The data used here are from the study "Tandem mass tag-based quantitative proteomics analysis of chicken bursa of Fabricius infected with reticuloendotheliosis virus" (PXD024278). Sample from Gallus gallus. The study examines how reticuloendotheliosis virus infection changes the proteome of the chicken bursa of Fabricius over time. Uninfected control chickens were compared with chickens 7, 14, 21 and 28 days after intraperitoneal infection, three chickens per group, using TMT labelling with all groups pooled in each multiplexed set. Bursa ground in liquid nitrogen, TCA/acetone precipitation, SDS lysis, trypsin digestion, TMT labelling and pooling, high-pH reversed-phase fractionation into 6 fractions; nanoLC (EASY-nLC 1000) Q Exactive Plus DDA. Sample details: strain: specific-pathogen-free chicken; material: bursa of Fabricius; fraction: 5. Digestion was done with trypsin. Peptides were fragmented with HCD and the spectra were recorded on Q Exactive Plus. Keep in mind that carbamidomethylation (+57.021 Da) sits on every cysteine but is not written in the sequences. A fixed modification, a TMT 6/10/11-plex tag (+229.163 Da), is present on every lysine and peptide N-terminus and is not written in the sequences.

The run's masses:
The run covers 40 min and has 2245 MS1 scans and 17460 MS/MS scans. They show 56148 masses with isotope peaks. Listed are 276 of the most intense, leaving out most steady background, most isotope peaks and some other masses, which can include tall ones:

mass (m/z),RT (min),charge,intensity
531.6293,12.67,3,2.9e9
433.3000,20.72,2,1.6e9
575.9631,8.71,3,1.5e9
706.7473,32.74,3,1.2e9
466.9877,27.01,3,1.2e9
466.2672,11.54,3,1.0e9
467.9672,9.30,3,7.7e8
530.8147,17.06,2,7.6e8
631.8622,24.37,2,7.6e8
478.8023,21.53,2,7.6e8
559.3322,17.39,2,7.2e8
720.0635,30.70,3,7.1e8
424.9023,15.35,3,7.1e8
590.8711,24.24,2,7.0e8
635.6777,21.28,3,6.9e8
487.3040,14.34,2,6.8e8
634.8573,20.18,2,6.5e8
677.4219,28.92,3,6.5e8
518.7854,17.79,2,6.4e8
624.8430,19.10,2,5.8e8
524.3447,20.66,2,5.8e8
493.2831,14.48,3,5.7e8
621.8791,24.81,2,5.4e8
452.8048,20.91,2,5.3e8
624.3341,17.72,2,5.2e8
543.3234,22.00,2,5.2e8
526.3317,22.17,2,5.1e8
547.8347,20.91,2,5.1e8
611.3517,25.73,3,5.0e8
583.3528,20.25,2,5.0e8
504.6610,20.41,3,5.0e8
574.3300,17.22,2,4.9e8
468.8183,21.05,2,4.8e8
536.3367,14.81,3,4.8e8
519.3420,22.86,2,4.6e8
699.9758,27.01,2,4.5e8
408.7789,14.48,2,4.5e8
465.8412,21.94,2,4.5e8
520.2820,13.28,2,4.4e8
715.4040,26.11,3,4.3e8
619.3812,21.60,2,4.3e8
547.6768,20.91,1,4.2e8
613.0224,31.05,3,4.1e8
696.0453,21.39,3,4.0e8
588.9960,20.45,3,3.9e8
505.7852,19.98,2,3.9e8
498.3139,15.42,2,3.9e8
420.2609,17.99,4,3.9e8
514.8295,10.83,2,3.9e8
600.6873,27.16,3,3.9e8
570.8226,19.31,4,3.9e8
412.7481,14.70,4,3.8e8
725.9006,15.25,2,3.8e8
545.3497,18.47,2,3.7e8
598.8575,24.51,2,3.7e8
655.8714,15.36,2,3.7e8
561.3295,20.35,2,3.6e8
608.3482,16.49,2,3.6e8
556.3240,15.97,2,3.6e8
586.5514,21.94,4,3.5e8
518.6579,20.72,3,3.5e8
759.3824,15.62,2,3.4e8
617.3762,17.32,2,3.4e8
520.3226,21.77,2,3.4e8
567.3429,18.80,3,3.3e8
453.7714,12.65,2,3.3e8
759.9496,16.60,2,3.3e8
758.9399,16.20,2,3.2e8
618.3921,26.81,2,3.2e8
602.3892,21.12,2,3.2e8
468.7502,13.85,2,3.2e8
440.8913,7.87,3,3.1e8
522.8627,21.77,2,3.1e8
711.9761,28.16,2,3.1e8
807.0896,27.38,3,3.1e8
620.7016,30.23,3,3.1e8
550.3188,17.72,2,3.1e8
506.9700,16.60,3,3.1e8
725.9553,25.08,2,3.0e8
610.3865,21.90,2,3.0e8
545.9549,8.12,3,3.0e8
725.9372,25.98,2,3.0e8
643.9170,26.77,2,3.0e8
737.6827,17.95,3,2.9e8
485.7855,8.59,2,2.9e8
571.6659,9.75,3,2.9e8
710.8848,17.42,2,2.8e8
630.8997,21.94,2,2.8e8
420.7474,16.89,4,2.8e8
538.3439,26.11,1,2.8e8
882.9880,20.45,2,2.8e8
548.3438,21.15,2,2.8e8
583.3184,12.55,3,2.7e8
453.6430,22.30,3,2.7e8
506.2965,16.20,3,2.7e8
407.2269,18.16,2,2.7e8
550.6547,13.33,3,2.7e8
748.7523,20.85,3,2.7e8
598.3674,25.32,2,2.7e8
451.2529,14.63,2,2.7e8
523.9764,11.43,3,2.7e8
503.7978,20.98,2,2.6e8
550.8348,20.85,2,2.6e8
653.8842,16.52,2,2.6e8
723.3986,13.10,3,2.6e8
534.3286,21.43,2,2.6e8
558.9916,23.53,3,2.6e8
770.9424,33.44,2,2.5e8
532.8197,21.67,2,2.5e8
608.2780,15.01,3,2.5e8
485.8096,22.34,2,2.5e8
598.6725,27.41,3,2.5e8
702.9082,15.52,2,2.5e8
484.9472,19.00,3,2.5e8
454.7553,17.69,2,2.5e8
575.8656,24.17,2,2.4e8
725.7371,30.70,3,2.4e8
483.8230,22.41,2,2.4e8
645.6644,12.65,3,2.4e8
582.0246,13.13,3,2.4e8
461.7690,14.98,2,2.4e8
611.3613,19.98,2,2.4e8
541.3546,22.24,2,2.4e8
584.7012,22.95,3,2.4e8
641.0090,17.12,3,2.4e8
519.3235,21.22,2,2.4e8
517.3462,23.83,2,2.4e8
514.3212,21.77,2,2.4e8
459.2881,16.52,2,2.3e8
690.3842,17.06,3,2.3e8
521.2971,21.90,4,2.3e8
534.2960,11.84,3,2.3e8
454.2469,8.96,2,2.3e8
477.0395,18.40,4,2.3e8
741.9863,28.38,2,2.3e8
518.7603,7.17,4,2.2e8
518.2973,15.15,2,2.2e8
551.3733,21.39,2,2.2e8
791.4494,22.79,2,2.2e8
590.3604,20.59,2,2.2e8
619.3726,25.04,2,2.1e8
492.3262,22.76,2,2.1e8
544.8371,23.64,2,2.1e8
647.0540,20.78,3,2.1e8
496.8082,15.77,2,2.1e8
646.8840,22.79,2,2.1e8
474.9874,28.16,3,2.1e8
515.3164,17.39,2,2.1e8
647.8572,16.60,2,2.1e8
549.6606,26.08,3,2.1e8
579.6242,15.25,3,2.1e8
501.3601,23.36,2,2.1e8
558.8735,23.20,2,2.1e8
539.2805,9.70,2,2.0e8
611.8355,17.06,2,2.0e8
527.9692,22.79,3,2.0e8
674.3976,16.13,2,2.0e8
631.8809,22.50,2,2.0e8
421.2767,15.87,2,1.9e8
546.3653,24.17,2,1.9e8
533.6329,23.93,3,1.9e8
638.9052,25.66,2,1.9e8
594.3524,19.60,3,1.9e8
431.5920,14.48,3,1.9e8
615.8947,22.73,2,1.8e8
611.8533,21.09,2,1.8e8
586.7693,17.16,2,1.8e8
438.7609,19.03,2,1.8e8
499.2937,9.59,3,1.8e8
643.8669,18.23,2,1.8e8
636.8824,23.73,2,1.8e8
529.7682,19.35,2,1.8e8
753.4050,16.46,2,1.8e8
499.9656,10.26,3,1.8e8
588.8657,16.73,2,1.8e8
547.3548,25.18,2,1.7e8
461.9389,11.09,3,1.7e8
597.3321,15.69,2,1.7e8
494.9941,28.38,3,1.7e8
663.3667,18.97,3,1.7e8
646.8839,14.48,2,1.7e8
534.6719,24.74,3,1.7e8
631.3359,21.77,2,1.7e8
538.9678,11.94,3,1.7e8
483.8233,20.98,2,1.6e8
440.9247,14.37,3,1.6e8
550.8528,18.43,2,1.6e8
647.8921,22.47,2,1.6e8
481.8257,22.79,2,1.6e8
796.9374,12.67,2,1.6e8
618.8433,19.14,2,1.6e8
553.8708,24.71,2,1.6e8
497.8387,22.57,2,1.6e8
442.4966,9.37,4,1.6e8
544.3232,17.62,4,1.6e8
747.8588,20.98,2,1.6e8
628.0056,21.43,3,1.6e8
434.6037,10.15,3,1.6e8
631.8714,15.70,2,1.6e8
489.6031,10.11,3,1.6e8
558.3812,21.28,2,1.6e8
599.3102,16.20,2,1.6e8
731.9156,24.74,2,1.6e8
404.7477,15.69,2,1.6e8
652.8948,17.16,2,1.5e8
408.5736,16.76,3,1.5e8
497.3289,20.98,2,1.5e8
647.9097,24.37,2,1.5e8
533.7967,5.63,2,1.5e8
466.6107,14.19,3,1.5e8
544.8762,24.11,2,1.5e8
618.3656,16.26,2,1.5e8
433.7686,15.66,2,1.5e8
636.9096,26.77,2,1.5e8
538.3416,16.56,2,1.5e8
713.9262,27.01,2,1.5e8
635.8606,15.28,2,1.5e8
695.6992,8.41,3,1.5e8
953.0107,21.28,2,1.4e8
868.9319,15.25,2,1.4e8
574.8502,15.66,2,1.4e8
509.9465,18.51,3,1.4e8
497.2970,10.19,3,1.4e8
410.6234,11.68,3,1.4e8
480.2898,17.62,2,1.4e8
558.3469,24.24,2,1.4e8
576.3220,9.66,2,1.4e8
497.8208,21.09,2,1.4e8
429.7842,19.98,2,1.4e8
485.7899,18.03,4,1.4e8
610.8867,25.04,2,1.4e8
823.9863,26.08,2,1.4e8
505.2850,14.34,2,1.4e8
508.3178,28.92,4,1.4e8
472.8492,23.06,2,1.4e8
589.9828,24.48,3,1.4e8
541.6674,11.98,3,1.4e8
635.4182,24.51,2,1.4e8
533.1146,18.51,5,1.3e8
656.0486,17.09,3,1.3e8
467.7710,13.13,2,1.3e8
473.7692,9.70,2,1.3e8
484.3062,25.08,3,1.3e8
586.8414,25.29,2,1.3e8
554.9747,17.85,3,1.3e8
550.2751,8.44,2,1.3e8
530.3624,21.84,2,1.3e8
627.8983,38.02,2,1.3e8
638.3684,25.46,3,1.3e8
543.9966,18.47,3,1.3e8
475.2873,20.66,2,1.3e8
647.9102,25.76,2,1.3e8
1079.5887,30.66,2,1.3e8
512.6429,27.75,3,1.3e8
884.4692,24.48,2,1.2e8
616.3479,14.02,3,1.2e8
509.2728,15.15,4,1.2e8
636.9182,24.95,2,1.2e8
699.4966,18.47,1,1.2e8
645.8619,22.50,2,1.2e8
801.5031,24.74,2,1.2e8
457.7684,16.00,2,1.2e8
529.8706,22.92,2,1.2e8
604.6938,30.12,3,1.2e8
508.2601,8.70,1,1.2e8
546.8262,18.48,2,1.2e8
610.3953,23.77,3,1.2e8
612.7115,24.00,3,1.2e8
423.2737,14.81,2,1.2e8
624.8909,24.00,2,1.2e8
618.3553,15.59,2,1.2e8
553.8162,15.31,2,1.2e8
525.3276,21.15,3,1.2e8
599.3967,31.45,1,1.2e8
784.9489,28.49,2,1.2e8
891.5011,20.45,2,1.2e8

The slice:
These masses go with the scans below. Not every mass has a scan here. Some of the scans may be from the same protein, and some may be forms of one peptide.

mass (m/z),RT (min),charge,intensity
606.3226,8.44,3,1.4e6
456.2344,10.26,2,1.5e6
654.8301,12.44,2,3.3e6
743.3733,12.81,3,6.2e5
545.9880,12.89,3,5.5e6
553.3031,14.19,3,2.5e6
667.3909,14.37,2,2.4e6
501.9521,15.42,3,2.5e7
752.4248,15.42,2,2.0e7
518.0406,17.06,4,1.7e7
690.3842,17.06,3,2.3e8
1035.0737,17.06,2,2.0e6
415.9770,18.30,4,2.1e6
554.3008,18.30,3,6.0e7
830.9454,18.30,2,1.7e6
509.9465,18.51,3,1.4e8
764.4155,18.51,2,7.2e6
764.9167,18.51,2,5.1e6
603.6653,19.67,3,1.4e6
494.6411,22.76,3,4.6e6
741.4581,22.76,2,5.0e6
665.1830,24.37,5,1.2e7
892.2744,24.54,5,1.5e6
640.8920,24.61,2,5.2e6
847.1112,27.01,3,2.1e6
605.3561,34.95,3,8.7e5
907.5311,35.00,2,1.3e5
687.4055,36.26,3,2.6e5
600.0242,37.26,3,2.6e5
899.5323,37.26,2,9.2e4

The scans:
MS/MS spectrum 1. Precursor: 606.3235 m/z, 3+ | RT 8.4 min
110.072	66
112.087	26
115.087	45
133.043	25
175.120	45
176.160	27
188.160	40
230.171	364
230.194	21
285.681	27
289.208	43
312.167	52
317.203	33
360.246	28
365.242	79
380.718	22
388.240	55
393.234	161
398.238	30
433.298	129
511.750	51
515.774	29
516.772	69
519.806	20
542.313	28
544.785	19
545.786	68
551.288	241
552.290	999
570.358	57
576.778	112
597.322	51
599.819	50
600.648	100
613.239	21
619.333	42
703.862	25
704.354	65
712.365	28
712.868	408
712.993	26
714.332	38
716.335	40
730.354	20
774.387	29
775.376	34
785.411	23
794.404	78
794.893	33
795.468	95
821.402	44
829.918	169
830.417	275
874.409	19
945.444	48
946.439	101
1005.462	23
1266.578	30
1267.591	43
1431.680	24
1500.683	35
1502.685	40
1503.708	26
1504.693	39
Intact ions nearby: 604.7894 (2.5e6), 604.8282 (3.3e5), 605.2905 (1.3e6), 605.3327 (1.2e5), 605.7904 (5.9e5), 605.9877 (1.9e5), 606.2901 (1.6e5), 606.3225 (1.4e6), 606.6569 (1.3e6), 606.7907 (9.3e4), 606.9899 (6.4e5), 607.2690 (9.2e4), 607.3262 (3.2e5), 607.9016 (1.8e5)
Peak annotations: [(433.298, "y2"), (570.358, "y3"), (285.681, "y3²⁺"), (795.468, "y5"), (398.238, "y5²⁺"), (519.806, "y7²⁺"), (599.819, "y8²⁺"), (712.868, "y10²⁺"), (393.234, "b1"), (619.333, "b3"), (511.750, "b6²⁺"), (703.862, "y10-H2O²⁺"), (704.354, "y10-NH3²⁺"), (1005.462, "b6-NH3"), (365.242, "a1"), (600.648, "prec-NH3³⁺"), (110.072, "imm(H)"), (112.087, "imm(R-NH3)"), (133.043, "imm(C(cam))"), (230.171, "intact tag")]
Leading candidate: YPECSRPQHGK, 99%

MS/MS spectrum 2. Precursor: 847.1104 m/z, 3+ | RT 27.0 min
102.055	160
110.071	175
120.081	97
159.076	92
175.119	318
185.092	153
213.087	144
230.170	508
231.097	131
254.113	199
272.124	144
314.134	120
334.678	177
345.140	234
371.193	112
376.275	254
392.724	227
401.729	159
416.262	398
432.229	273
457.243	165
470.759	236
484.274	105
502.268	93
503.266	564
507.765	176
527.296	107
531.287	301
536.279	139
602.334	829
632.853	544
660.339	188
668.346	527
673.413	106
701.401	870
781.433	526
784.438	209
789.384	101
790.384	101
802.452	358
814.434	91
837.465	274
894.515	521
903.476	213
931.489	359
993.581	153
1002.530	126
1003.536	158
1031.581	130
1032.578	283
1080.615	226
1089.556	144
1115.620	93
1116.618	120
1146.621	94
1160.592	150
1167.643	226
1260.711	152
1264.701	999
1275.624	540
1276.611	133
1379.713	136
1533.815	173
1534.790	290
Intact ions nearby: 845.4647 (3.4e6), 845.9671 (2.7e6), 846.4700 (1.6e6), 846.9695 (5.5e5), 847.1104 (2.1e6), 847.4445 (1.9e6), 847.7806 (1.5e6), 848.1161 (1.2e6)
Peak annotations: [(175.119, "y1"), (416.262, "y3"), (531.287, "y4"), (668.346, "y5"), (334.678, "y5²⁺"), (781.433, "y6"), (894.515, "y7"), (993.581, "y8"), (1080.615, "y9"), (1167.643, "y10"), (1264.701, "y11"), (632.853, "y11²⁺"), (1379.713, "y12"), (503.266, "b3"), (602.334, "b4"), (701.401, "b5"), (802.452, "b6"), (931.489, "b7"), (1089.556, "b9"), (1160.592, "b10"), (1275.624, "b11"), (784.438, "b6-H2O"), (159.076, "int(TG)"), (185.092, "int(PS)"), (213.087, "int(DP)"), (231.097, "int(TE)"), (254.113, "int(PSS-H2O)"), (272.124, "int(PSS)"), (345.140, "int(TGAD)"), (371.193, "int(PSSV)"), (484.274, "int(PSSVL)"), (102.055, "imm(E)"), (110.071, "imm(H)"), (230.170, "intact tag")]
Leading candidate: ASDVVTETGADPSSVLLHDIQR, 99%

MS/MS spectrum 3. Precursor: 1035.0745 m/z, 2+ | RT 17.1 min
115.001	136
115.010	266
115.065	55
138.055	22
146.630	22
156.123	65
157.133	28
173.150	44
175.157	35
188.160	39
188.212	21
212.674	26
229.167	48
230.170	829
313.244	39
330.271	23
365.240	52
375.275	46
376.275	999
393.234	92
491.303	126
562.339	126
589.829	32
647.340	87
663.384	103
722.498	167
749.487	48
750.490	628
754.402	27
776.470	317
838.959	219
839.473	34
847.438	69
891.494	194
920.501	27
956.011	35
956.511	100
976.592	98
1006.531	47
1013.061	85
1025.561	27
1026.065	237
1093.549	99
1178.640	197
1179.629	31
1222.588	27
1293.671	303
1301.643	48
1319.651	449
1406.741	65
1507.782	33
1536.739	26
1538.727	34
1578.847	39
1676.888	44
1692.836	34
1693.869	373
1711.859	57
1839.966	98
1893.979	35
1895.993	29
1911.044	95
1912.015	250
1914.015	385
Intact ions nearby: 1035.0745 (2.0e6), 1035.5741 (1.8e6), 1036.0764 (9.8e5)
Peak annotations: [(376.275, "y1"), (491.303, "y2"), (562.339, "y3"), (663.384, "y4"), (776.470, "y5"), (891.494, "y6"), (1006.531, "y7"), (1093.549, "y8"), (1222.588, "y9"), (1319.651, "y10"), (1676.888, "y11"), (838.959, "y11²⁺"), (393.234, "b1"), (750.490, "b2"), (976.592, "b4"), (1178.640, "b6"), (589.829, "b6²⁺"), (1293.671, "b7"), (647.340, "b7²⁺"), (1406.741, "b8"), (1507.782, "b9"), (754.402, "b9²⁺"), (1578.847, "b10"), (1693.869, "b11"), (847.438, "b11²⁺"), (1301.643, "y10-H2O"), (365.240, "a1"), (722.498, "a2"), (1026.065, "prec-H2O²⁺"), (230.170, "intact tag")]
Leading candidate: YKPESDDLTADK, 99%

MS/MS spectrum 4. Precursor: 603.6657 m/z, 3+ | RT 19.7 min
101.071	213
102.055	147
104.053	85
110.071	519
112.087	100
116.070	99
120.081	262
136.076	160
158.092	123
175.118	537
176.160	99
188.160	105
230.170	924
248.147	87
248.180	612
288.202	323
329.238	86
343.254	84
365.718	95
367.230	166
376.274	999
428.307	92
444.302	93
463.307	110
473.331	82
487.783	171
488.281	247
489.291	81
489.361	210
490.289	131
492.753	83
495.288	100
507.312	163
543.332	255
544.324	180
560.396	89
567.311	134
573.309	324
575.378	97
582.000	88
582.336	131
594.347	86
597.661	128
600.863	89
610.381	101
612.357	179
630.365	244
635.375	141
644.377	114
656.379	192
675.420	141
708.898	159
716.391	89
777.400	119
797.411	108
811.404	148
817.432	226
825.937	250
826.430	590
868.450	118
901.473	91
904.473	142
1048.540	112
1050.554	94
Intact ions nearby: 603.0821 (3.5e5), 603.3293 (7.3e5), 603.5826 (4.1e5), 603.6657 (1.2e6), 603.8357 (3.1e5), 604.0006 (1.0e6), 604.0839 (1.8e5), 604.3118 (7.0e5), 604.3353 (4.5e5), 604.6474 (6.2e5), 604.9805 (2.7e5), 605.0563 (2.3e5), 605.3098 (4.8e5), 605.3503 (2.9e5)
Peak annotations: [(175.118, "y1"), (487.783, "b4²⁺"), (544.324, "b5²⁺"), (600.863, "b6²⁺"), (644.377, "b7²⁺"), (708.898, "b8²⁺"), (158.092, "y1-NH3"), (817.432, "y7-H2O"), (635.375, "b7-H2O²⁺"), (597.661, "prec-H2O³⁺"), (102.055, "imm(E)"), (104.053, "imm(M)"), (112.087, "imm(R-NH3)"), (230.170, "intact tag")]
Leading candidate: EKEEIISEMSR, 80%

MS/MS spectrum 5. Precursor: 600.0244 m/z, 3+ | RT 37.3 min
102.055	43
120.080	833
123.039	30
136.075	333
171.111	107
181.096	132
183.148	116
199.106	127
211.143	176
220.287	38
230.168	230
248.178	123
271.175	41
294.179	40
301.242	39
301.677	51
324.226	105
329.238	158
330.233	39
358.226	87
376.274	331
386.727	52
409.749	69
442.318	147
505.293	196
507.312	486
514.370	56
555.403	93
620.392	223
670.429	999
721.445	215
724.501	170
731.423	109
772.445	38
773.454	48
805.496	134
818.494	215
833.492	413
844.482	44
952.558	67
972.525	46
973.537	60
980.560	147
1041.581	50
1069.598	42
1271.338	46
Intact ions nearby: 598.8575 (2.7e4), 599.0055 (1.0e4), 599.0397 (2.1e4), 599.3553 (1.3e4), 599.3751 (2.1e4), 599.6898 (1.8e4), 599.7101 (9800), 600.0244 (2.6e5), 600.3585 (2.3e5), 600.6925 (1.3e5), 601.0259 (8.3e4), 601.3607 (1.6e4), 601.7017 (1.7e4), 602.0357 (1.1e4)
Peak annotations: [(376.274, "y1"), (507.312, "y2"), (620.392, "y3"), (721.445, "y4"), (818.494, "y5"), (409.749, "y5²⁺"), (329.238, "b1"), (442.318, "b2"), (555.403, "b3"), (670.429, "b4"), (833.492, "b5"), (980.560, "b6"), (301.242, "a1"), (805.496, "a5"), (952.558, "a6"), (171.111, "int(PT-CO)"), (181.096, "int(PT-H2O)"), (199.106, "int(PT)"), (120.080, "imm(F)"), (136.075, "imm(Y)"), (230.168, "intact tag")]
Leading candidate: VLLDYFPTLMK, 99%
Probably mixed in: QFPIGAEVPLLILR/3 at m/z 599.04, with b2 505.293, y4 514.370, y6 724.501, b5 772.445, b7 972.525

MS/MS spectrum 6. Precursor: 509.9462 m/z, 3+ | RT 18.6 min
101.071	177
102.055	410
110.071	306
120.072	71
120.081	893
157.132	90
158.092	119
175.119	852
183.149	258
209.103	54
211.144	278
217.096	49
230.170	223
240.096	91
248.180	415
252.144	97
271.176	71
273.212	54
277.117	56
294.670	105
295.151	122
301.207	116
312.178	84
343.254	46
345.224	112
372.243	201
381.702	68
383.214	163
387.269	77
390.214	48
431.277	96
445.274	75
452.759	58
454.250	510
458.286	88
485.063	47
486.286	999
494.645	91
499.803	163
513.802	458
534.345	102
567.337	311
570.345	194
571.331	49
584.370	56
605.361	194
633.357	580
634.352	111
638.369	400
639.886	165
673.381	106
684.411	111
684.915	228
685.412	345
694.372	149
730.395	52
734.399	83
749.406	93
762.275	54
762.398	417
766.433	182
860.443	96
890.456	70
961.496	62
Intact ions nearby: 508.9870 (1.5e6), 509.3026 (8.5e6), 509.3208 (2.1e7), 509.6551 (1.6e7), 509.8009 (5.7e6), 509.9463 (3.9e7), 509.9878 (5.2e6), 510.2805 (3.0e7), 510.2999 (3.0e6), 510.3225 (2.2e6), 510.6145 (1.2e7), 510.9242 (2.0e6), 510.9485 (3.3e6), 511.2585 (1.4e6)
Peak annotations: [(175.119, "y1"), (312.178, "y2"), (383.214, "y3"), (454.250, "y4"), (567.337, "y5"), (638.369, "y6"), (766.433, "y7"), (301.207, "b1"), (372.243, "b2"), (486.286, "b3"), (633.357, "b4"), (762.398, "b5"), (890.456, "b6"), (961.496, "b7"), (158.092, "y1-NH3"), (295.151, "y2-NH3"), (749.406, "y7-NH3"), (273.212, "a1"), (605.361, "a4"), (734.399, "a5"), (209.103, "int(AH)"), (277.117, "int(FE)"), (101.071, "imm(Q)"), (102.055, "imm(E)"), (110.071, "imm(H)"), (120.081, "imm(F)"), (230.170, "intact tag")]
Leading candidate: AANFEQALAAHR, 99%

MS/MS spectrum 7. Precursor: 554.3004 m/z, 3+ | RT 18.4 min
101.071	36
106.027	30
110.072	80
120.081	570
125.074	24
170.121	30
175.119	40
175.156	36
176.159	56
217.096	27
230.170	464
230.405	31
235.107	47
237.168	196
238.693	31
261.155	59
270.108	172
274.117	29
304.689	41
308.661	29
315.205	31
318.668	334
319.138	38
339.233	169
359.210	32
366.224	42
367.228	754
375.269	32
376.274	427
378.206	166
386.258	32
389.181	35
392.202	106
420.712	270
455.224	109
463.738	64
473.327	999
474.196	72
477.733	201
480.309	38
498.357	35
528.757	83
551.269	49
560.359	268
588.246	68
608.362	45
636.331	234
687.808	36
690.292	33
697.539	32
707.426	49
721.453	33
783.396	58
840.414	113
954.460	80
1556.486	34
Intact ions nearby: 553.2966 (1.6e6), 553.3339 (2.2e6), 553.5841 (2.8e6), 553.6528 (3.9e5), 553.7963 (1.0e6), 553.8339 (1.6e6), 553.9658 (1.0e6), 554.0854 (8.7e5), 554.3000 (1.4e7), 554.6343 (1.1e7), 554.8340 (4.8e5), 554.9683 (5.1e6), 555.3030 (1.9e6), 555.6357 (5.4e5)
Peak annotations: [(376.274, "y1"), (473.327, "y2"), (237.168, "y2²⁺"), (560.359, "y3"), (707.426, "y4"), (367.228, "b1"), (261.155, "b3²⁺"), (636.331, "b4"), (318.668, "b4²⁺"), (783.396, "b5"), (392.202, "b5²⁺"), (840.414, "b6"), (420.712, "b6²⁺"), (954.460, "b7"), (477.733, "b7²⁺"), (551.269, "b8²⁺"), (339.233, "a1"), (217.096, "int(FS-H2O)"), (235.107, "int(FS)"), (270.108, "int(PGD)"), (319.138, "int(FGN)"), (474.196, "int(PGDFG)"), (110.072, "imm(H)"), (120.081, "imm(F)"), (230.170, "intact tag")]
Leading candidate: HPGDFGNFSPK, 99%

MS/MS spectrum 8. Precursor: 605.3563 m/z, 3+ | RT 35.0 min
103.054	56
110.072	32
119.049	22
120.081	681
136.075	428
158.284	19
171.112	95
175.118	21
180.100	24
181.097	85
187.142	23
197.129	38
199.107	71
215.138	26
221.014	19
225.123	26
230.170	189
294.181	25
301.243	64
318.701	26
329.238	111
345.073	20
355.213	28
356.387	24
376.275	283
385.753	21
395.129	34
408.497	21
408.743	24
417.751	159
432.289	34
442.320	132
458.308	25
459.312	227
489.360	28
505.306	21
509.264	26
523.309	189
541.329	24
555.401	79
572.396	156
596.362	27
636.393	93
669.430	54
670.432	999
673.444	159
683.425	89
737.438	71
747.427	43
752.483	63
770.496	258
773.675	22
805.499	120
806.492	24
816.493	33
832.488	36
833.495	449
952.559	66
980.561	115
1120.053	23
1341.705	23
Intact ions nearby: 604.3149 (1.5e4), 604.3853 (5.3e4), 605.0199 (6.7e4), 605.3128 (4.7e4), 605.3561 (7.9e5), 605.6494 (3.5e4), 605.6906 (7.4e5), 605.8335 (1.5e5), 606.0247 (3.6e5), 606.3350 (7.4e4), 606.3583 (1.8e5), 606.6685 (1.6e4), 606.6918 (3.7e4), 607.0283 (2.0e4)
Relative to scan 5, this peptide measures about 16.00 Da heavier. The peaks in common include that scan's b1, b2, b3, b4, b5, b6 and y1. Shifted by that mass, divided by the ion's charge: scan 5's y2 to 523.309, y3 to 636.393, y4 to 737.438, y5²⁺ to 417.751.
Peak annotations: [(376.275, "y1"), (523.309, "y2"), (636.393, "y3"), (318.701, "y3²⁺"), (737.438, "y4"), (417.751, "y5²⁺"), (329.238, "b1"), (442.320, "b2"), (555.401, "b3"), (670.432, "b4"), (833.495, "b5"), (980.561, "b6"), (459.312, "y2-CH4SO"), (572.396, "y3-CH4SO"), (673.444, "y4-CH4SO"), (770.496, "y5-CH4SO"), (816.493, "y5-H2O"), (385.753, "y5-CH4SO²⁺"), (408.743, "y5-H2O²⁺"), (301.243, "a1"), (805.499, "a5"), (171.112, "int(PT-CO)"), (181.097, "int(PT-H2O)"), (187.142, "int(TL-CO)"), (197.129, "int(TL-H2O)"), (199.107, "int(PT)"), (215.138, "int(TL)"), (120.081, "imm(F)"), (136.075, "imm(Y)"), (230.170, "intact tag")]
Leading candidate: VLLDYFPTLM(ox)K, 99%

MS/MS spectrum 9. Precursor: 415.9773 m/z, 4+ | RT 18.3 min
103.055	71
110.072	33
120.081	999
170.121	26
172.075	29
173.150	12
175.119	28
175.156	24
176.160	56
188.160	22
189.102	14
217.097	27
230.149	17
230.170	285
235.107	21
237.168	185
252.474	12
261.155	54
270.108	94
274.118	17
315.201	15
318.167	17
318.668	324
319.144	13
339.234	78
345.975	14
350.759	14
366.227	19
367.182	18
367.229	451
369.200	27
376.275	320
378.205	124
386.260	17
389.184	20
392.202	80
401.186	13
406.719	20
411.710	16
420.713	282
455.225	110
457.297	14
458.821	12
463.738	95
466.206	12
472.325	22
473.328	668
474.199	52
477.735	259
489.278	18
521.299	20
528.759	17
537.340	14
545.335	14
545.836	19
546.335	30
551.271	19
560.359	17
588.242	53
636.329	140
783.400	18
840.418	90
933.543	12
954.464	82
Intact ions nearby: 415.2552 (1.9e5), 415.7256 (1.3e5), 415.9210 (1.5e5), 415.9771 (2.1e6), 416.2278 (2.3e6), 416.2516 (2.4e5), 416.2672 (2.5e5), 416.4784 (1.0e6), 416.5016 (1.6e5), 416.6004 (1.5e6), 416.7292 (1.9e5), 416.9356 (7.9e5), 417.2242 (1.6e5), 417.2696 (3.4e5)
Same neutral mass as scan 7, at another charge and at about the same time. The peaks in common include that scan's b6²⁺, b7, b7²⁺, b8²⁺, y1, y2, y2²⁺ and y3.
Peak annotations: [(376.275, "y1"), (473.328, "y2"), (237.168, "y2²⁺"), (560.359, "y3"), (367.229, "b1"), (521.299, "b3"), (261.155, "b3²⁺"), (636.329, "b4"), (318.668, "b4²⁺"), (783.400, "b5"), (392.202, "b5²⁺"), (840.418, "b6"), (420.713, "b6²⁺"), (954.464, "b7"), (477.735, "b7²⁺"), (551.271, "b8²⁺"), (411.710, "b6-H2O²⁺"), (339.234, "a1"), (217.097, "int(FS-H2O)"), (235.107, "int(FS)"), (270.108, "int(PGD)"), (466.206, "int(FGNF)"), (474.199, "int(PGDFG)"), (588.242, "int(PGDFGN)"), (110.072, "imm(H)"), (120.081, "imm(F)"), (230.170, "intact tag")]
Leading candidate: HPGDFGNFSPK, 99%

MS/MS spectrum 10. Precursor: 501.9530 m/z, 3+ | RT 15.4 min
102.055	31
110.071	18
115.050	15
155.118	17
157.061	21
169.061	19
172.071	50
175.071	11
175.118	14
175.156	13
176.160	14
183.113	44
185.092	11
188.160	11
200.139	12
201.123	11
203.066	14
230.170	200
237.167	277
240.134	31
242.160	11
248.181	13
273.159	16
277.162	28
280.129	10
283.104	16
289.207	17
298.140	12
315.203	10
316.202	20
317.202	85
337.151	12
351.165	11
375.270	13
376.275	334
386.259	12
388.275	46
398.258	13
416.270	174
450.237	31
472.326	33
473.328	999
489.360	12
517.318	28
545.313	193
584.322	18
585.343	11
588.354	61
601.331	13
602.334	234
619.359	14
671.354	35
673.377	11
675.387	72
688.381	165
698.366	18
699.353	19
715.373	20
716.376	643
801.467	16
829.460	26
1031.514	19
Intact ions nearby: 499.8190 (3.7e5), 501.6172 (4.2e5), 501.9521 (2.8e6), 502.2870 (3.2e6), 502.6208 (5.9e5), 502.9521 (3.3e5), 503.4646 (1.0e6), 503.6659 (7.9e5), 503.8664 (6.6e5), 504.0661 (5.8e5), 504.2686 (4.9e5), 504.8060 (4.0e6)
Peak annotations: [(376.275, "y1"), (473.328, "y2"), (237.167, "y2²⁺"), (588.354, "y3"), (675.387, "y4"), (317.202, "b1"), (416.270, "b2"), (545.313, "b3"), (602.334, "b4"), (716.376, "b5"), (829.460, "b6"), (1031.514, "b8"), (398.258, "b2-H2O"), (584.322, "b4-H2O"), (698.366, "b5-H2O"), (699.353, "b5-NH3"), (289.207, "a1"), (388.275, "a2"), (517.318, "a3"), (688.381, "a5"), (801.467, "a6"), (172.071, "int(GN)"), (175.071, "int(SD-CO)"), (183.113, "int(IS-H2O)"), (201.123, "int(IS)"), (203.066, "int(SD)"), (102.055, "imm(E)"), (230.170, "intact tag")]
Leading candidate: SVEGNISDPK, 99%

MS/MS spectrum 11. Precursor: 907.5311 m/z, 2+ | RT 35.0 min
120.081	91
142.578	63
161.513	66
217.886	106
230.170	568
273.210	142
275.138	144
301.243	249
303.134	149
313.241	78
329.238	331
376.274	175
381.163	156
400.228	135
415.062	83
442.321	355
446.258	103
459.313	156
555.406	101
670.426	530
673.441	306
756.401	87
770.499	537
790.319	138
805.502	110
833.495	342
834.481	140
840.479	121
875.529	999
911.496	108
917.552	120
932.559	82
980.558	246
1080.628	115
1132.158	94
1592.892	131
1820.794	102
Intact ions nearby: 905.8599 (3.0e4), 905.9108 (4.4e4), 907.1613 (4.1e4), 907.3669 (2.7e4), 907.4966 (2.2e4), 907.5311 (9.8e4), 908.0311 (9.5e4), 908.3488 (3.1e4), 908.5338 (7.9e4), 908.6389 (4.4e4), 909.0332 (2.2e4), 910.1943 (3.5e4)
The same neutral mass as scan 8, in a different charge state and at about the same time. The peaks in common include that scan's b1, b2, b3, b4, b5, b6 and y1.
Peak annotations: [(376.274, "y1"), (834.481, "y5"), (329.238, "b1"), (442.321, "b2"), (555.406, "b3"), (670.426, "b4"), (833.495, "b5"), (980.558, "b6"), (459.313, "y2-CH4SO"), (673.441, "y4-CH4SO"), (770.499, "y5-CH4SO"), (1080.628, "y7-CH4SO"), (301.243, "a1"), (805.502, "a5"), (875.529, "prec-CH4SO²⁺"), (120.081, "imm(F)"), (230.170, "intact tag")]
Leading candidate: VLLDYFPTLM(ox)K, 99%

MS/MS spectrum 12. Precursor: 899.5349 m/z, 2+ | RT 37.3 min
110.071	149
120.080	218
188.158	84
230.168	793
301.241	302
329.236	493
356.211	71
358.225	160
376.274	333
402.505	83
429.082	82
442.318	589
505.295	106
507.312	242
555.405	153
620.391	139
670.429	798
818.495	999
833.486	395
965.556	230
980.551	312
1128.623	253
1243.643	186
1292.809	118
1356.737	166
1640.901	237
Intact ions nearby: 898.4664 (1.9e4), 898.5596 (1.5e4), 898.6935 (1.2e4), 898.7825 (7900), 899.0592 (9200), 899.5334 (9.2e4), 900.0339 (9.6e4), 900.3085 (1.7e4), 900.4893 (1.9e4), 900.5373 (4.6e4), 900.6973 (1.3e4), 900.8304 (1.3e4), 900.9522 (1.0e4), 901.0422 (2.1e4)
The same neutral mass as scan 5, at another charge and at about the same time. Recurring here: that scan's b3, b4, b5, b6, y1, y2, y3 and y5.
Peak annotations: [(376.274, "y1"), (507.312, "y2"), (620.391, "y3"), (818.495, "y5"), (965.556, "y6"), (1128.623, "y7"), (1243.643, "y8"), (1356.737, "y9"), (329.236, "b1"), (442.318, "b2"), (555.405, "b3"), (670.429, "b4"), (833.486, "b5"), (980.551, "b6"), (301.241, "a1"), (120.080, "imm(F)"), (230.168, "intact tag")]
Leading candidate: VLLDYFPTLMK, 99%

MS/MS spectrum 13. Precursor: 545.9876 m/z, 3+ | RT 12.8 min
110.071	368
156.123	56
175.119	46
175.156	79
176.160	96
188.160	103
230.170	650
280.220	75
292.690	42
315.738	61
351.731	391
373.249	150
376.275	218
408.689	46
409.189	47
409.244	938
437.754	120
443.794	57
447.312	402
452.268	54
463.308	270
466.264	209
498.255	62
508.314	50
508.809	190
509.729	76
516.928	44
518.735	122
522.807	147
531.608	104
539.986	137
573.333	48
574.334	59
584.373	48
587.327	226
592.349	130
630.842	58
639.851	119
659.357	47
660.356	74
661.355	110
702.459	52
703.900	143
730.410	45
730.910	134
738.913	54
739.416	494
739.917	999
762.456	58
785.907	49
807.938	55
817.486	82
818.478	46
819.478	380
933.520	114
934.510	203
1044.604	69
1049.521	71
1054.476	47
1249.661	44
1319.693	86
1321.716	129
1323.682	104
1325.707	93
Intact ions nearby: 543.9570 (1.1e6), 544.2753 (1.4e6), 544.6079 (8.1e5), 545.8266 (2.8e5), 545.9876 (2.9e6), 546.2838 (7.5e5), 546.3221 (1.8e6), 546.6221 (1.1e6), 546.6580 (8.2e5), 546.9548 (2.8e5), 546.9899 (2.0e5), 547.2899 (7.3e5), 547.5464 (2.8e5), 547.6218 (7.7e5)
Peak annotations: [(376.275, "y1"), (463.308, "y2"), (592.349, "y3"), (762.456, "y5"), (819.478, "y6"), (934.510, "y7"), (1049.521, "y8"), (702.459, "b2"), (351.731, "b2²⁺"), (817.486, "b3"), (409.244, "b3²⁺"), (437.754, "b4²⁺"), (466.264, "b5²⁺"), (1044.604, "b6"), (522.807, "b6²⁺"), (587.327, "b7²⁺"), (630.842, "b8²⁺"), (574.334, "y3-H2O"), (539.986, "prec-H2O³⁺"), (818.478, "prec²⁺"), (230.170, "intact tag")]
Leading candidate: KDDGGLESK, 99%

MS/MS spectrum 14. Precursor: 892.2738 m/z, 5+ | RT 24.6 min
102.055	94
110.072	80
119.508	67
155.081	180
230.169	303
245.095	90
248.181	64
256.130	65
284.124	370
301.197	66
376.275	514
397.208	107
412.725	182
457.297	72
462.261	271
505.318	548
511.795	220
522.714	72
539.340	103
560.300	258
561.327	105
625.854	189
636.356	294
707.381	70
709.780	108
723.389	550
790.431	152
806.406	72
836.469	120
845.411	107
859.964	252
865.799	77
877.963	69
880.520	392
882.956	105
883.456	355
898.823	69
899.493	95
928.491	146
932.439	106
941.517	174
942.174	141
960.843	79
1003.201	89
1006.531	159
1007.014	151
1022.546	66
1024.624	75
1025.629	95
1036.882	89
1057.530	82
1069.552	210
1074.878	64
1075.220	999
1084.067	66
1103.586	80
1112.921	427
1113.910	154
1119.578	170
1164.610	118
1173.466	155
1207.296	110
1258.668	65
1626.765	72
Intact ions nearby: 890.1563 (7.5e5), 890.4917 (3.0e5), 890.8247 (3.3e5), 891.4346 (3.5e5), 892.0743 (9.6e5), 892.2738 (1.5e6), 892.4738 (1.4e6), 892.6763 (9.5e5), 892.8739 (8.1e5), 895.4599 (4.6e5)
Peak annotations: [(376.275, "y1"), (505.318, "y2"), (636.356, "y3"), (723.389, "y4"), (836.469, "y5"), (1022.546, "y7"), (1119.578, "y8"), (560.300, "y8²⁺"), (928.491, "b6"), (1057.530, "b7"), (1006.531, "b13²⁺"), (790.431, "b14³⁺"), (865.799, "b16³⁺"), (898.823, "b17³⁺"), (941.517, "b18³⁺"), (1003.201, "b20³⁺"), (1036.882, "b21³⁺"), (1075.220, "b22³⁺"), (1112.921, "b23³⁺"), (1207.296, "b26³⁺"), (155.081, "int(PG)"), (284.124, "int(PGE)"), (397.208, "int(LPGE)"), (102.055, "imm(E)"), (230.169, "intact tag")]
Leading candidate: QNVLEDEPQKQEDKPEVQGQTDLPGELSMEK picked at isotope +2, 95%

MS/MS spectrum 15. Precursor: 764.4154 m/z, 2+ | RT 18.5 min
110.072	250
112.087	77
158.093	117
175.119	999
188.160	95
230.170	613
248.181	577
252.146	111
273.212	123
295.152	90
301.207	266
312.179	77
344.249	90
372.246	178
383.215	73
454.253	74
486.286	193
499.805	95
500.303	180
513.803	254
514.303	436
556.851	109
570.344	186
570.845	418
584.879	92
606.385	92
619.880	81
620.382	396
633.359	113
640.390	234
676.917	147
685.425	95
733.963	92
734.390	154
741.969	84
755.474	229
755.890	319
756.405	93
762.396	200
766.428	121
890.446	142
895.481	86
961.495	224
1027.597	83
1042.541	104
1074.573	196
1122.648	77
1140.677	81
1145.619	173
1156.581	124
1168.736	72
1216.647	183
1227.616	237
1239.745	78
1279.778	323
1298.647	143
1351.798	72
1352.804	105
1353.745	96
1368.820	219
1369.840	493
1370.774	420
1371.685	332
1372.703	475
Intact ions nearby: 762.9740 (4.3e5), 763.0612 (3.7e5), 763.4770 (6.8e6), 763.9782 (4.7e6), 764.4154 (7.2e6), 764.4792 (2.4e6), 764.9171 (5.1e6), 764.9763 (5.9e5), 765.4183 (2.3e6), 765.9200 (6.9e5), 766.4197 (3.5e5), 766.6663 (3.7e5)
Same neutral mass as scan 6, at another charge and at about the same time. The peaks in common include scan 6's b5, b6, b7, y1, y2, y3, y4 and y7.
Peak annotations: [(175.119, "y1"), (312.179, "y2"), (383.215, "y3"), (454.253, "y4"), (766.428, "y7"), (895.481, "y8"), (1042.541, "y9"), (1156.581, "y10"), (1227.616, "y11"), (301.207, "b1"), (372.246, "b2"), (486.286, "b3"), (633.359, "b4"), (762.396, "b5"), (890.446, "b6"), (961.495, "b7"), (1074.573, "b8"), (1145.619, "b9"), (1216.647, "b10"), (158.093, "y1-NH3"), (295.152, "y2-NH3"), (273.212, "a1"), (344.249, "a2"), (755.890, "prec-NH3²⁺"), (110.072, "imm(H)"), (112.087, "imm(R-NH3)"), (230.170, "intact tag")]
Leading candidate: AANFEQALAAHR, 99%

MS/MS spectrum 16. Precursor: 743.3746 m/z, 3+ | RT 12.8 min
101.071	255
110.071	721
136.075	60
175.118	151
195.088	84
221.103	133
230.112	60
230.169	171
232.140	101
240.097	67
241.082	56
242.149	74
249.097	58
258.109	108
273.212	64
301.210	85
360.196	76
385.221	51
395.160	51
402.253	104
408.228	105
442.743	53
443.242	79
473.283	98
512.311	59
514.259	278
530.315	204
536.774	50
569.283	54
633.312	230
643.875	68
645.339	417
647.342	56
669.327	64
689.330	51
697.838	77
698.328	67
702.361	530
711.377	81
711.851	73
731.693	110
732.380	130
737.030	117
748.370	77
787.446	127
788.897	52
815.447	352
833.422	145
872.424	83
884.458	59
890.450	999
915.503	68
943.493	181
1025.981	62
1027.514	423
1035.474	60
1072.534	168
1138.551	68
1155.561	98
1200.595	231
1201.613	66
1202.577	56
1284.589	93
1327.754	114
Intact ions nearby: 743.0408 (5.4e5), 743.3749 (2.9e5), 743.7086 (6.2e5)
Peak annotations: [(175.118, "y1"), (232.140, "y2"), (360.196, "y3"), (473.283, "y4"), (633.312, "y5"), (732.380, "y6"), (833.422, "y7"), (890.450, "y8"), (1027.514, "y9"), (514.259, "y9²⁺"), (1155.561, "y10"), (1284.589, "y11"), (301.210, "b1"), (402.253, "b2"), (530.315, "b3"), (645.339, "b4"), (702.361, "b5"), (815.447, "b6"), (943.493, "b7"), (1072.534, "b8"), (1200.595, "b9"), (669.327, "b10²⁺"), (697.838, "b11²⁺"), (748.370, "b12²⁺"), (872.424, "y8-H2O"), (1138.551, "y10-NH3"), (569.283, "y10-H2O²⁺"), (698.328, "y12-NH3²⁺"), (512.311, "b3-H2O"), (689.330, "b11-NH3²⁺"), (788.897, "b13-H2O²⁺"), (273.212, "a1"), (787.446, "a6"), (915.503, "a7"), (737.030, "prec-H2O³⁺"), (195.088, "int(HG)"), (230.112, "int(TQ)"), (240.097, "int(QE-H2O)"), (242.149, "int(IQ)"), (258.109, "int(QE)"), (101.071, "imm(Q)"), (110.071, "imm(H)"), (230.169, "intact tag")]
Leading candidate: ATQN(deam)GIQEQHGTVCIQGR picked at isotope +1, 90%

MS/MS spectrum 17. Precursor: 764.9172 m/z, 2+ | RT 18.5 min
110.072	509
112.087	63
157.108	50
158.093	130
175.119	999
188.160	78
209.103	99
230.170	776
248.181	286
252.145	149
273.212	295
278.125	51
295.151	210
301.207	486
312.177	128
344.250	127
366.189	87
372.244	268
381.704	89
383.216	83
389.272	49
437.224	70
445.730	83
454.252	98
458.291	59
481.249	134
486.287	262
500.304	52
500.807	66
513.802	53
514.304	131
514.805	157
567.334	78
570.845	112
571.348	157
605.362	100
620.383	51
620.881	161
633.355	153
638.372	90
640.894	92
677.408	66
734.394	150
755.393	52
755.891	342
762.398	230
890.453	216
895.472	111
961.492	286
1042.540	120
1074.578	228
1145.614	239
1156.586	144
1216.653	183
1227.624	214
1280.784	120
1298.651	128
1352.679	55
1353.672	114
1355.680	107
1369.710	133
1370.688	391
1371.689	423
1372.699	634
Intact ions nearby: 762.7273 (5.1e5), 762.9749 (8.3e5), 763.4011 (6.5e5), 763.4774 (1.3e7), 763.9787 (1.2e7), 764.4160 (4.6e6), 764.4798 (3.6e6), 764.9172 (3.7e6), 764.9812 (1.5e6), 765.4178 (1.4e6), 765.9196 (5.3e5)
Peak annotations: [(175.119, "y1"), (312.177, "y2"), (383.216, "y3"), (454.252, "y4"), (567.334, "y5"), (638.372, "y6"), (895.472, "y8"), (1042.540, "y9"), (1156.586, "y10"), (1227.624, "y11"), (301.207, "b1"), (372.244, "b2"), (486.287, "b3"), (633.355, "b4"), (762.398, "b5"), (890.453, "b6"), (961.492, "b7"), (1074.578, "b8"), (1145.614, "b9"), (1216.653, "b10"), (157.108, "y1-H2O"), (158.093, "y1-NH3"), (295.151, "y2-NH3"), (366.189, "y3-NH3"), (437.224, "y4-NH3"), (273.212, "a1"), (344.250, "a2"), (458.291, "a3"), (605.362, "a4"), (209.103, "int(AH)"), (110.072, "imm(H)"), (112.087, "imm(R-NH3)"), (230.170, "intact tag")]
Leading candidate: AANFEQALAAHR picked at isotope +1, 99%

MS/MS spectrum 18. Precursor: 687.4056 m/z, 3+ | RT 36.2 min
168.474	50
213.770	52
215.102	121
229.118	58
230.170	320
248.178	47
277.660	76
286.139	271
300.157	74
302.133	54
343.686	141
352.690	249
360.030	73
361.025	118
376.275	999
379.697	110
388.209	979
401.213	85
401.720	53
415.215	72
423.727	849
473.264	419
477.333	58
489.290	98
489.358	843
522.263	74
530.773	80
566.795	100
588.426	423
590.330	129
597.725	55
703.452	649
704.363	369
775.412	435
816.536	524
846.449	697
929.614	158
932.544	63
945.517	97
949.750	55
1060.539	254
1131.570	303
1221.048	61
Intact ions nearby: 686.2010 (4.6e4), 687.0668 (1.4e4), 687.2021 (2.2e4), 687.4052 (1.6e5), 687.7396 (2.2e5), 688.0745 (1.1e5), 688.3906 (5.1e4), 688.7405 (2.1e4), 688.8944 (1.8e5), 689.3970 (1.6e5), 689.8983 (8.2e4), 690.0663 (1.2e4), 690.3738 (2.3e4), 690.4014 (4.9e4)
Peak annotations: [(376.275, "y1"), (489.358, "y2"), (588.426, "y3"), (703.452, "y4"), (816.536, "y5"), (929.614, "y6"), (489.290, "b3"), (590.330, "b4"), (775.412, "b6"), (846.449, "b7"), (945.517, "b8"), (1060.539, "b9"), (1131.570, "b10"), (215.102, "int(VD)"), (229.118, "int(ID)"), (286.139, "int(AVD)"), (300.157, "int(DAI)"), (230.170, "intact tag")]
Leading candidate: TASTNAAVDAIIDVLK, 99%

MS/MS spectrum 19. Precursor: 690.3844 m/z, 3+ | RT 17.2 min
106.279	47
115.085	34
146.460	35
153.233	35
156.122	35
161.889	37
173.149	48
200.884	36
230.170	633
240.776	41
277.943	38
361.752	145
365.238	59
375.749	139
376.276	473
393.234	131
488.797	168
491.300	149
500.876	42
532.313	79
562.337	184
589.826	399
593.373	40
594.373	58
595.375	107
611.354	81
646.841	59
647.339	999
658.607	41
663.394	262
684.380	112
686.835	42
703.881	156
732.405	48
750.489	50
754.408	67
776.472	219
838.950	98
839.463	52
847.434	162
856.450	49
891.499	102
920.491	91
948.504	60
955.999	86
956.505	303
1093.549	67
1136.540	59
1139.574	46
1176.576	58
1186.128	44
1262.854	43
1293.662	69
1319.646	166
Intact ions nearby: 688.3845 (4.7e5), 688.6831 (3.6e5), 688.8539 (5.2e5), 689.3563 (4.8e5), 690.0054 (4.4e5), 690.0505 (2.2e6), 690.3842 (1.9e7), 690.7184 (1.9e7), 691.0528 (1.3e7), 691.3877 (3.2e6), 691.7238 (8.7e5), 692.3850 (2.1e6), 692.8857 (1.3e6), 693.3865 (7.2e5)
The same neutral mass as scan 3, at another charge and at about the same time. The peaks in common include that scan's y2, y3, y4, y5, y6, y8, y10 and y11²⁺.
Peak annotations: [(376.276, "y1"), (491.300, "y2"), (562.337, "y3"), (663.394, "y4"), (776.472, "y5"), (891.499, "y6"), (1093.549, "y8"), (1319.646, "y10"), (838.950, "y11²⁺"), (393.234, "b1"), (750.489, "b2"), (375.749, "b2²⁺"), (488.797, "b4²⁺"), (532.313, "b5²⁺"), (589.826, "b6²⁺"), (1293.662, "b7"), (647.339, "b7²⁺"), (703.881, "b8²⁺"), (754.408, "b9²⁺"), (847.434, "b11²⁺"), (365.238, "a1"), (684.380, "prec-H2O³⁺"), (230.170, "intact tag")]
Leading candidate: YKPESDDLTADK, 99%

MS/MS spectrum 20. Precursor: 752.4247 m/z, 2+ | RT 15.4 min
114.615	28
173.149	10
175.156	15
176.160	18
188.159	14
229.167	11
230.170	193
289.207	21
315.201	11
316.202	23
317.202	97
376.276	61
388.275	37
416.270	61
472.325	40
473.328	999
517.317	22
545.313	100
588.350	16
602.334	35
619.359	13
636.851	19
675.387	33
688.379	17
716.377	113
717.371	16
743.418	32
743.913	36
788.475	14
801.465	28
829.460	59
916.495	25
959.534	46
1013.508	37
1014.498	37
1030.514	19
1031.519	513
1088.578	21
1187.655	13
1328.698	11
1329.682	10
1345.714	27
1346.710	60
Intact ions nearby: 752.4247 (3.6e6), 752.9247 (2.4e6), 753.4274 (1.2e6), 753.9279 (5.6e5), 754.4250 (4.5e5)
Same neutral mass as scan 10, at another charge and at about the same time. Shared peaks include that scan's b4, b5, b6, b8, y1, y2, y3 and y4.
Peak annotations: [(376.276, "y1"), (473.328, "y2"), (588.350, "y3"), (675.387, "y4"), (788.475, "y5"), (959.534, "y7"), (1088.578, "y8"), (1187.655, "y9"), (317.202, "b1"), (416.270, "b2"), (545.313, "b3"), (602.334, "b4"), (716.377, "b5"), (829.460, "b6"), (916.495, "b7"), (1031.519, "b8"), (1013.508, "b8-H2O"), (1014.498, "b8-NH3"), (289.207, "a1"), (388.275, "a2"), (517.317, "a3"), (688.379, "a5"), (801.465, "a6"), (743.418, "prec-H2O²⁺"), (743.913, "prec-NH3²⁺"), (230.170, "intact tag")]
Leading candidate: SVEGNISDPK, 99%

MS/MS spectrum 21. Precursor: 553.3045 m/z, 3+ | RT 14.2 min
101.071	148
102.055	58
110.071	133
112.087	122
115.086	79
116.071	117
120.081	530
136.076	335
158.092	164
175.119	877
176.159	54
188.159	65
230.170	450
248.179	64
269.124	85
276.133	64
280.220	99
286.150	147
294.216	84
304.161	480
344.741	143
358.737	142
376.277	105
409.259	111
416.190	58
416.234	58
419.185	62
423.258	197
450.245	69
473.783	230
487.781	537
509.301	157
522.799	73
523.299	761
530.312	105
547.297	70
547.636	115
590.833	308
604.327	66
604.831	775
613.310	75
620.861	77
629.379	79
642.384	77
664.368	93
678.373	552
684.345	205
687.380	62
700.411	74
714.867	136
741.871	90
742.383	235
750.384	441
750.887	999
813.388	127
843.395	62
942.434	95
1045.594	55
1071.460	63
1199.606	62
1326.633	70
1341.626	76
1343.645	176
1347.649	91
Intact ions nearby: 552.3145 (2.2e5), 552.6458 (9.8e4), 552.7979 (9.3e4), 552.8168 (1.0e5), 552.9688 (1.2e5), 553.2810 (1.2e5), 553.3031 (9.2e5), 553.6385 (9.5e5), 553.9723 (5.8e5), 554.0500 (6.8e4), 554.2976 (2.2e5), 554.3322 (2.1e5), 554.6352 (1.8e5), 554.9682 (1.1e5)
Peak annotations: [(175.119, "y1"), (450.245, "y3"), (613.310, "y4"), (684.345, "y5"), (813.388, "y6"), (942.434, "y7"), (1071.460, "y8"), (294.216, "b1²⁺"), (358.737, "b2²⁺"), (423.258, "b3²⁺"), (487.781, "b4²⁺"), (1045.594, "b5"), (523.299, "b5²⁺"), (604.831, "b6²⁺"), (678.373, "b7²⁺"), (742.383, "b8²⁺"), (158.092, "y1-NH3"), (286.150, "y2-NH3"), (547.297, "prec-H2O³⁺"), (547.636, "prec-NH3³⁺"), (276.133, "int(FQ)"), (101.071, "imm(Q)"), (102.055, "imm(E)"), (112.087, "imm(R-NH3)"), (120.081, "imm(F)"), (136.076, "imm(Y)"), (230.170, "intact tag")]
Leading candidate: KEEEAYFQR, 99%

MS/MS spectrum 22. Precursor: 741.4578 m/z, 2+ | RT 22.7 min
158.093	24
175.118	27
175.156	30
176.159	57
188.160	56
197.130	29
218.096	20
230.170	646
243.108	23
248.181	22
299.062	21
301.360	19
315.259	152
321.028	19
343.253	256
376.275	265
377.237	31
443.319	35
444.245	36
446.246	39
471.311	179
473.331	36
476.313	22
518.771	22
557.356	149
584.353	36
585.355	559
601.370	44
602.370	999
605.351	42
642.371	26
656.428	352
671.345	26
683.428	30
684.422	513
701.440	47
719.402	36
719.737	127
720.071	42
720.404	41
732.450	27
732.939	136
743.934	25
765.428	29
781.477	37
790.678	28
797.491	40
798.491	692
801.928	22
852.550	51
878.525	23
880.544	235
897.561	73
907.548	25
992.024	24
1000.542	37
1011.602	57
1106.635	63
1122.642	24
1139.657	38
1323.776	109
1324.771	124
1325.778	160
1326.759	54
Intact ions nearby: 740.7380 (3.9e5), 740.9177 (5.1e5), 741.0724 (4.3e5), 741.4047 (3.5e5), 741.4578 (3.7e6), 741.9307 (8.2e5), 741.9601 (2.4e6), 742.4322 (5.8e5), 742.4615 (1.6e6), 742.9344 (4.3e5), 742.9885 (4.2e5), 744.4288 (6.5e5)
Peak annotations: [(376.275, "y1"), (602.370, "y3"), (701.440, "y4"), (798.491, "y5"), (897.561, "y6"), (1011.602, "y7"), (1139.657, "y8"), (343.253, "b1"), (471.311, "b2"), (585.355, "b3"), (684.422, "b4"), (781.477, "b5"), (880.544, "b6"), (1106.635, "b8"), (584.353, "y3-H2O"), (683.428, "y4-H2O"), (1122.642, "y8-NH3"), (315.259, "a1"), (443.319, "a2"), (557.356, "a3"), (656.428, "a4"), (852.550, "a6"), (732.450, "prec-H2O²⁺"), (732.939, "prec-NH3²⁺"), (197.130, "int(VP)"), (243.108, "int(QN)"), (230.170, "intact tag")]
Leading candidate: LQNVPVPEK, 99%

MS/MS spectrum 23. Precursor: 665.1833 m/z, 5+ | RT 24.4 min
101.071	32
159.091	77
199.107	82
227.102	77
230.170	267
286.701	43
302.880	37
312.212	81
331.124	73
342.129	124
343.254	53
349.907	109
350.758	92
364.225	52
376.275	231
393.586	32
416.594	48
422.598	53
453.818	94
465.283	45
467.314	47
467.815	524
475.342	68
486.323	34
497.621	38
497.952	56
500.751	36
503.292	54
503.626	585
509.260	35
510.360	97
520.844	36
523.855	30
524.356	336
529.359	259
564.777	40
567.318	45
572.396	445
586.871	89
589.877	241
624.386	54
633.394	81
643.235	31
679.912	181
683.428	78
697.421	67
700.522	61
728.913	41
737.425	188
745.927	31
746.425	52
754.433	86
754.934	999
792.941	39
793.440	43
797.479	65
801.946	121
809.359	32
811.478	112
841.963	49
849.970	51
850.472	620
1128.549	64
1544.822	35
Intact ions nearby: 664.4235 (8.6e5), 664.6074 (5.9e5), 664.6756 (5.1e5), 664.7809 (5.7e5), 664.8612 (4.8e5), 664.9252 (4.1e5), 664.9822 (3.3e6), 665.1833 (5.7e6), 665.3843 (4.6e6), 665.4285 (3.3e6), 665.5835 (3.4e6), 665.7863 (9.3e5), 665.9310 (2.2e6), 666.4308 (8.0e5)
Peak annotations: [(376.275, "y1"), (475.342, "y2"), (572.396, "y3"), (286.701, "y3²⁺"), (529.359, "y5²⁺"), (586.871, "y6²⁺"), (679.912, "y7²⁺"), (737.425, "y8²⁺"), (801.946, "y9²⁺"), (850.472, "y10²⁺"), (567.318, "y10³⁺"), (343.254, "b1"), (350.758, "b2²⁺"), (467.815, "b4²⁺"), (312.212, "b4³⁺"), (524.356, "b5²⁺"), (349.907, "b5³⁺"), (589.877, "b6²⁺"), (393.586, "b6³⁺"), (633.394, "b7²⁺"), (422.598, "b7³⁺"), (697.421, "b8²⁺"), (465.283, "b8³⁺"), (754.934, "b9²⁺"), (503.626, "b9³⁺"), (811.478, "b10²⁺"), (683.428, "y4-NH3"), (520.844, "y5-NH3²⁺"), (728.913, "y8-NH3²⁺"), (792.941, "y9-H2O²⁺"), (793.440, "y9-NH3²⁺"), (841.963, "y10-NH3²⁺"), (624.386, "b7-H2O²⁺"), (745.927, "b9-H2O²⁺"), (746.425, "b9-NH3²⁺"), (199.107, "int(PE-CO)"), (227.102, "int(PE)"), (331.124, "int(SQD)"), (342.129, "int(PED)"), (486.323, "int(KQ)"), (643.235, "int(PEDWD)"), (101.071, "imm(Q)"), (159.091, "imm(W)"), (230.170, "intact tag")]
Leading candidate: IKPHLMSQDLPEDWDKQPVK picked at isotope +1, 99%

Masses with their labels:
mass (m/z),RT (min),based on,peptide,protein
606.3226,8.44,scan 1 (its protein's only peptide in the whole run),YPECSRPQHGK,Uncharacterized protein (A0A8V0XDQ5) (rests on one peptide)
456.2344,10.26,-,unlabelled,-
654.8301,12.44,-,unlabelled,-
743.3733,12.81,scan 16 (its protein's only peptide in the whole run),ATQN(deam)GIQEQHGTVCIQGR picked at isotope +1,CENPF (rests on one peptide)
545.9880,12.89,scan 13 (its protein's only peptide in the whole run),KDDGGLESK,EPHX1L (rests on one peptide)
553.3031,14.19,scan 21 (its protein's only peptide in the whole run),KEEEAYFQR,PRPF18 (rests on one peptide)
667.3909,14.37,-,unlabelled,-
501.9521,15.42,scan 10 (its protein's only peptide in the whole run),SVEGNISDPK,GYG1 (rests on one peptide)
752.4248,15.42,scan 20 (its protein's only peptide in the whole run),SVEGNISDPK,GYG1 (rests on one peptide)
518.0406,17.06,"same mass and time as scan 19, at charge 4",YKPESDDLTADK,P4HB
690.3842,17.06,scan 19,YKPESDDLTADK,P4HB
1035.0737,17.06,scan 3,YKPESDDLTADK,P4HB
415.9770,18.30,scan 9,HPGDFGNFSPK,SOD3
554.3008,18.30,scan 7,HPGDFGNFSPK,SOD3
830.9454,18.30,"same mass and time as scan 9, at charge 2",HPGDFGNFSPK,SOD3
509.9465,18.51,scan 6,AANFEQALAAHR,P4HB
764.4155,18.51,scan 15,AANFEQALAAHR,P4HB
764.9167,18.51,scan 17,AANFEQALAAHR picked at isotope +1,P4HB
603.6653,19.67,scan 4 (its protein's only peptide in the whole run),EKEEIISEMSR (uncertain),"CENPF, if the peptide is right (rests on one peptide)"
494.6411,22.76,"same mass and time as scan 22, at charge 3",LQNVPVPEK,Transforming acidic coiled-coil-containing protein C-terminal domain-containing protein (Q5ZLP9)
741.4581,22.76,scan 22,LQNVPVPEK,Transforming acidic coiled-coil-containing protein C-terminal domain-containing protein (Q5ZLP9)
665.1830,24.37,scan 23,IKPHLMSQDLPEDWDKQPVK picked at isotope +1,P4HB
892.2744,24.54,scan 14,QNVLEDEPQKQEDKPEVQGQTDLPGELSMEK picked at isotope +2,Transforming acidic coiled-coil-containing protein C-terminal domain-containing protein (Q5ZLP9)
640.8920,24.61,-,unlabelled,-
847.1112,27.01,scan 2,ASDVVTETGADPSSVLLHDIQR,SOD3
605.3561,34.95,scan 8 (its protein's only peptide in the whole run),VLLDYFPTLM(ox)K,TAP1 (rests on one peptide)
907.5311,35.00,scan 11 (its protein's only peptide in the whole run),VLLDYFPTLM(ox)K,TAP1 (rests on one peptide)
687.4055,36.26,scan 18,TASTNAAVDAIIDVLK,Transforming acidic coiled-coil-containing protein C-terminal domain-containing protein (Q5ZLP9)
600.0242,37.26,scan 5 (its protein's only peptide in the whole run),VLLDYFPTLMK,TAP1 (rests on one peptide)
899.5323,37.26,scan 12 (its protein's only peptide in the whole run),VLLDYFPTLMK,TAP1 (rests on one peptide)

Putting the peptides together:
- Scans 2, 7 and 9: 2 peptides of Superoxide dismutase [Cu-Zn] (SOD3, A0A8V0YC78). These scans cover residues 15-36 and 142-152 of its 268 residues.
- Scans 3, 6, 15, 17, 19 and 23: 3 peptides of Protein disulfide-isomerase (P4HB, P09102). These scans cover residues 36-47, 332-343 and 356-375 of its 515 residues.
- Scans 14, 18 and 22: 3 peptides of Transforming acidic coiled-coil-containing protein C-terminal domain-containing protein (RCJMB04_5e11, Q5ZLP9). These scans cover residues 278-286, 456-486 and 667-682 of its 890 residues.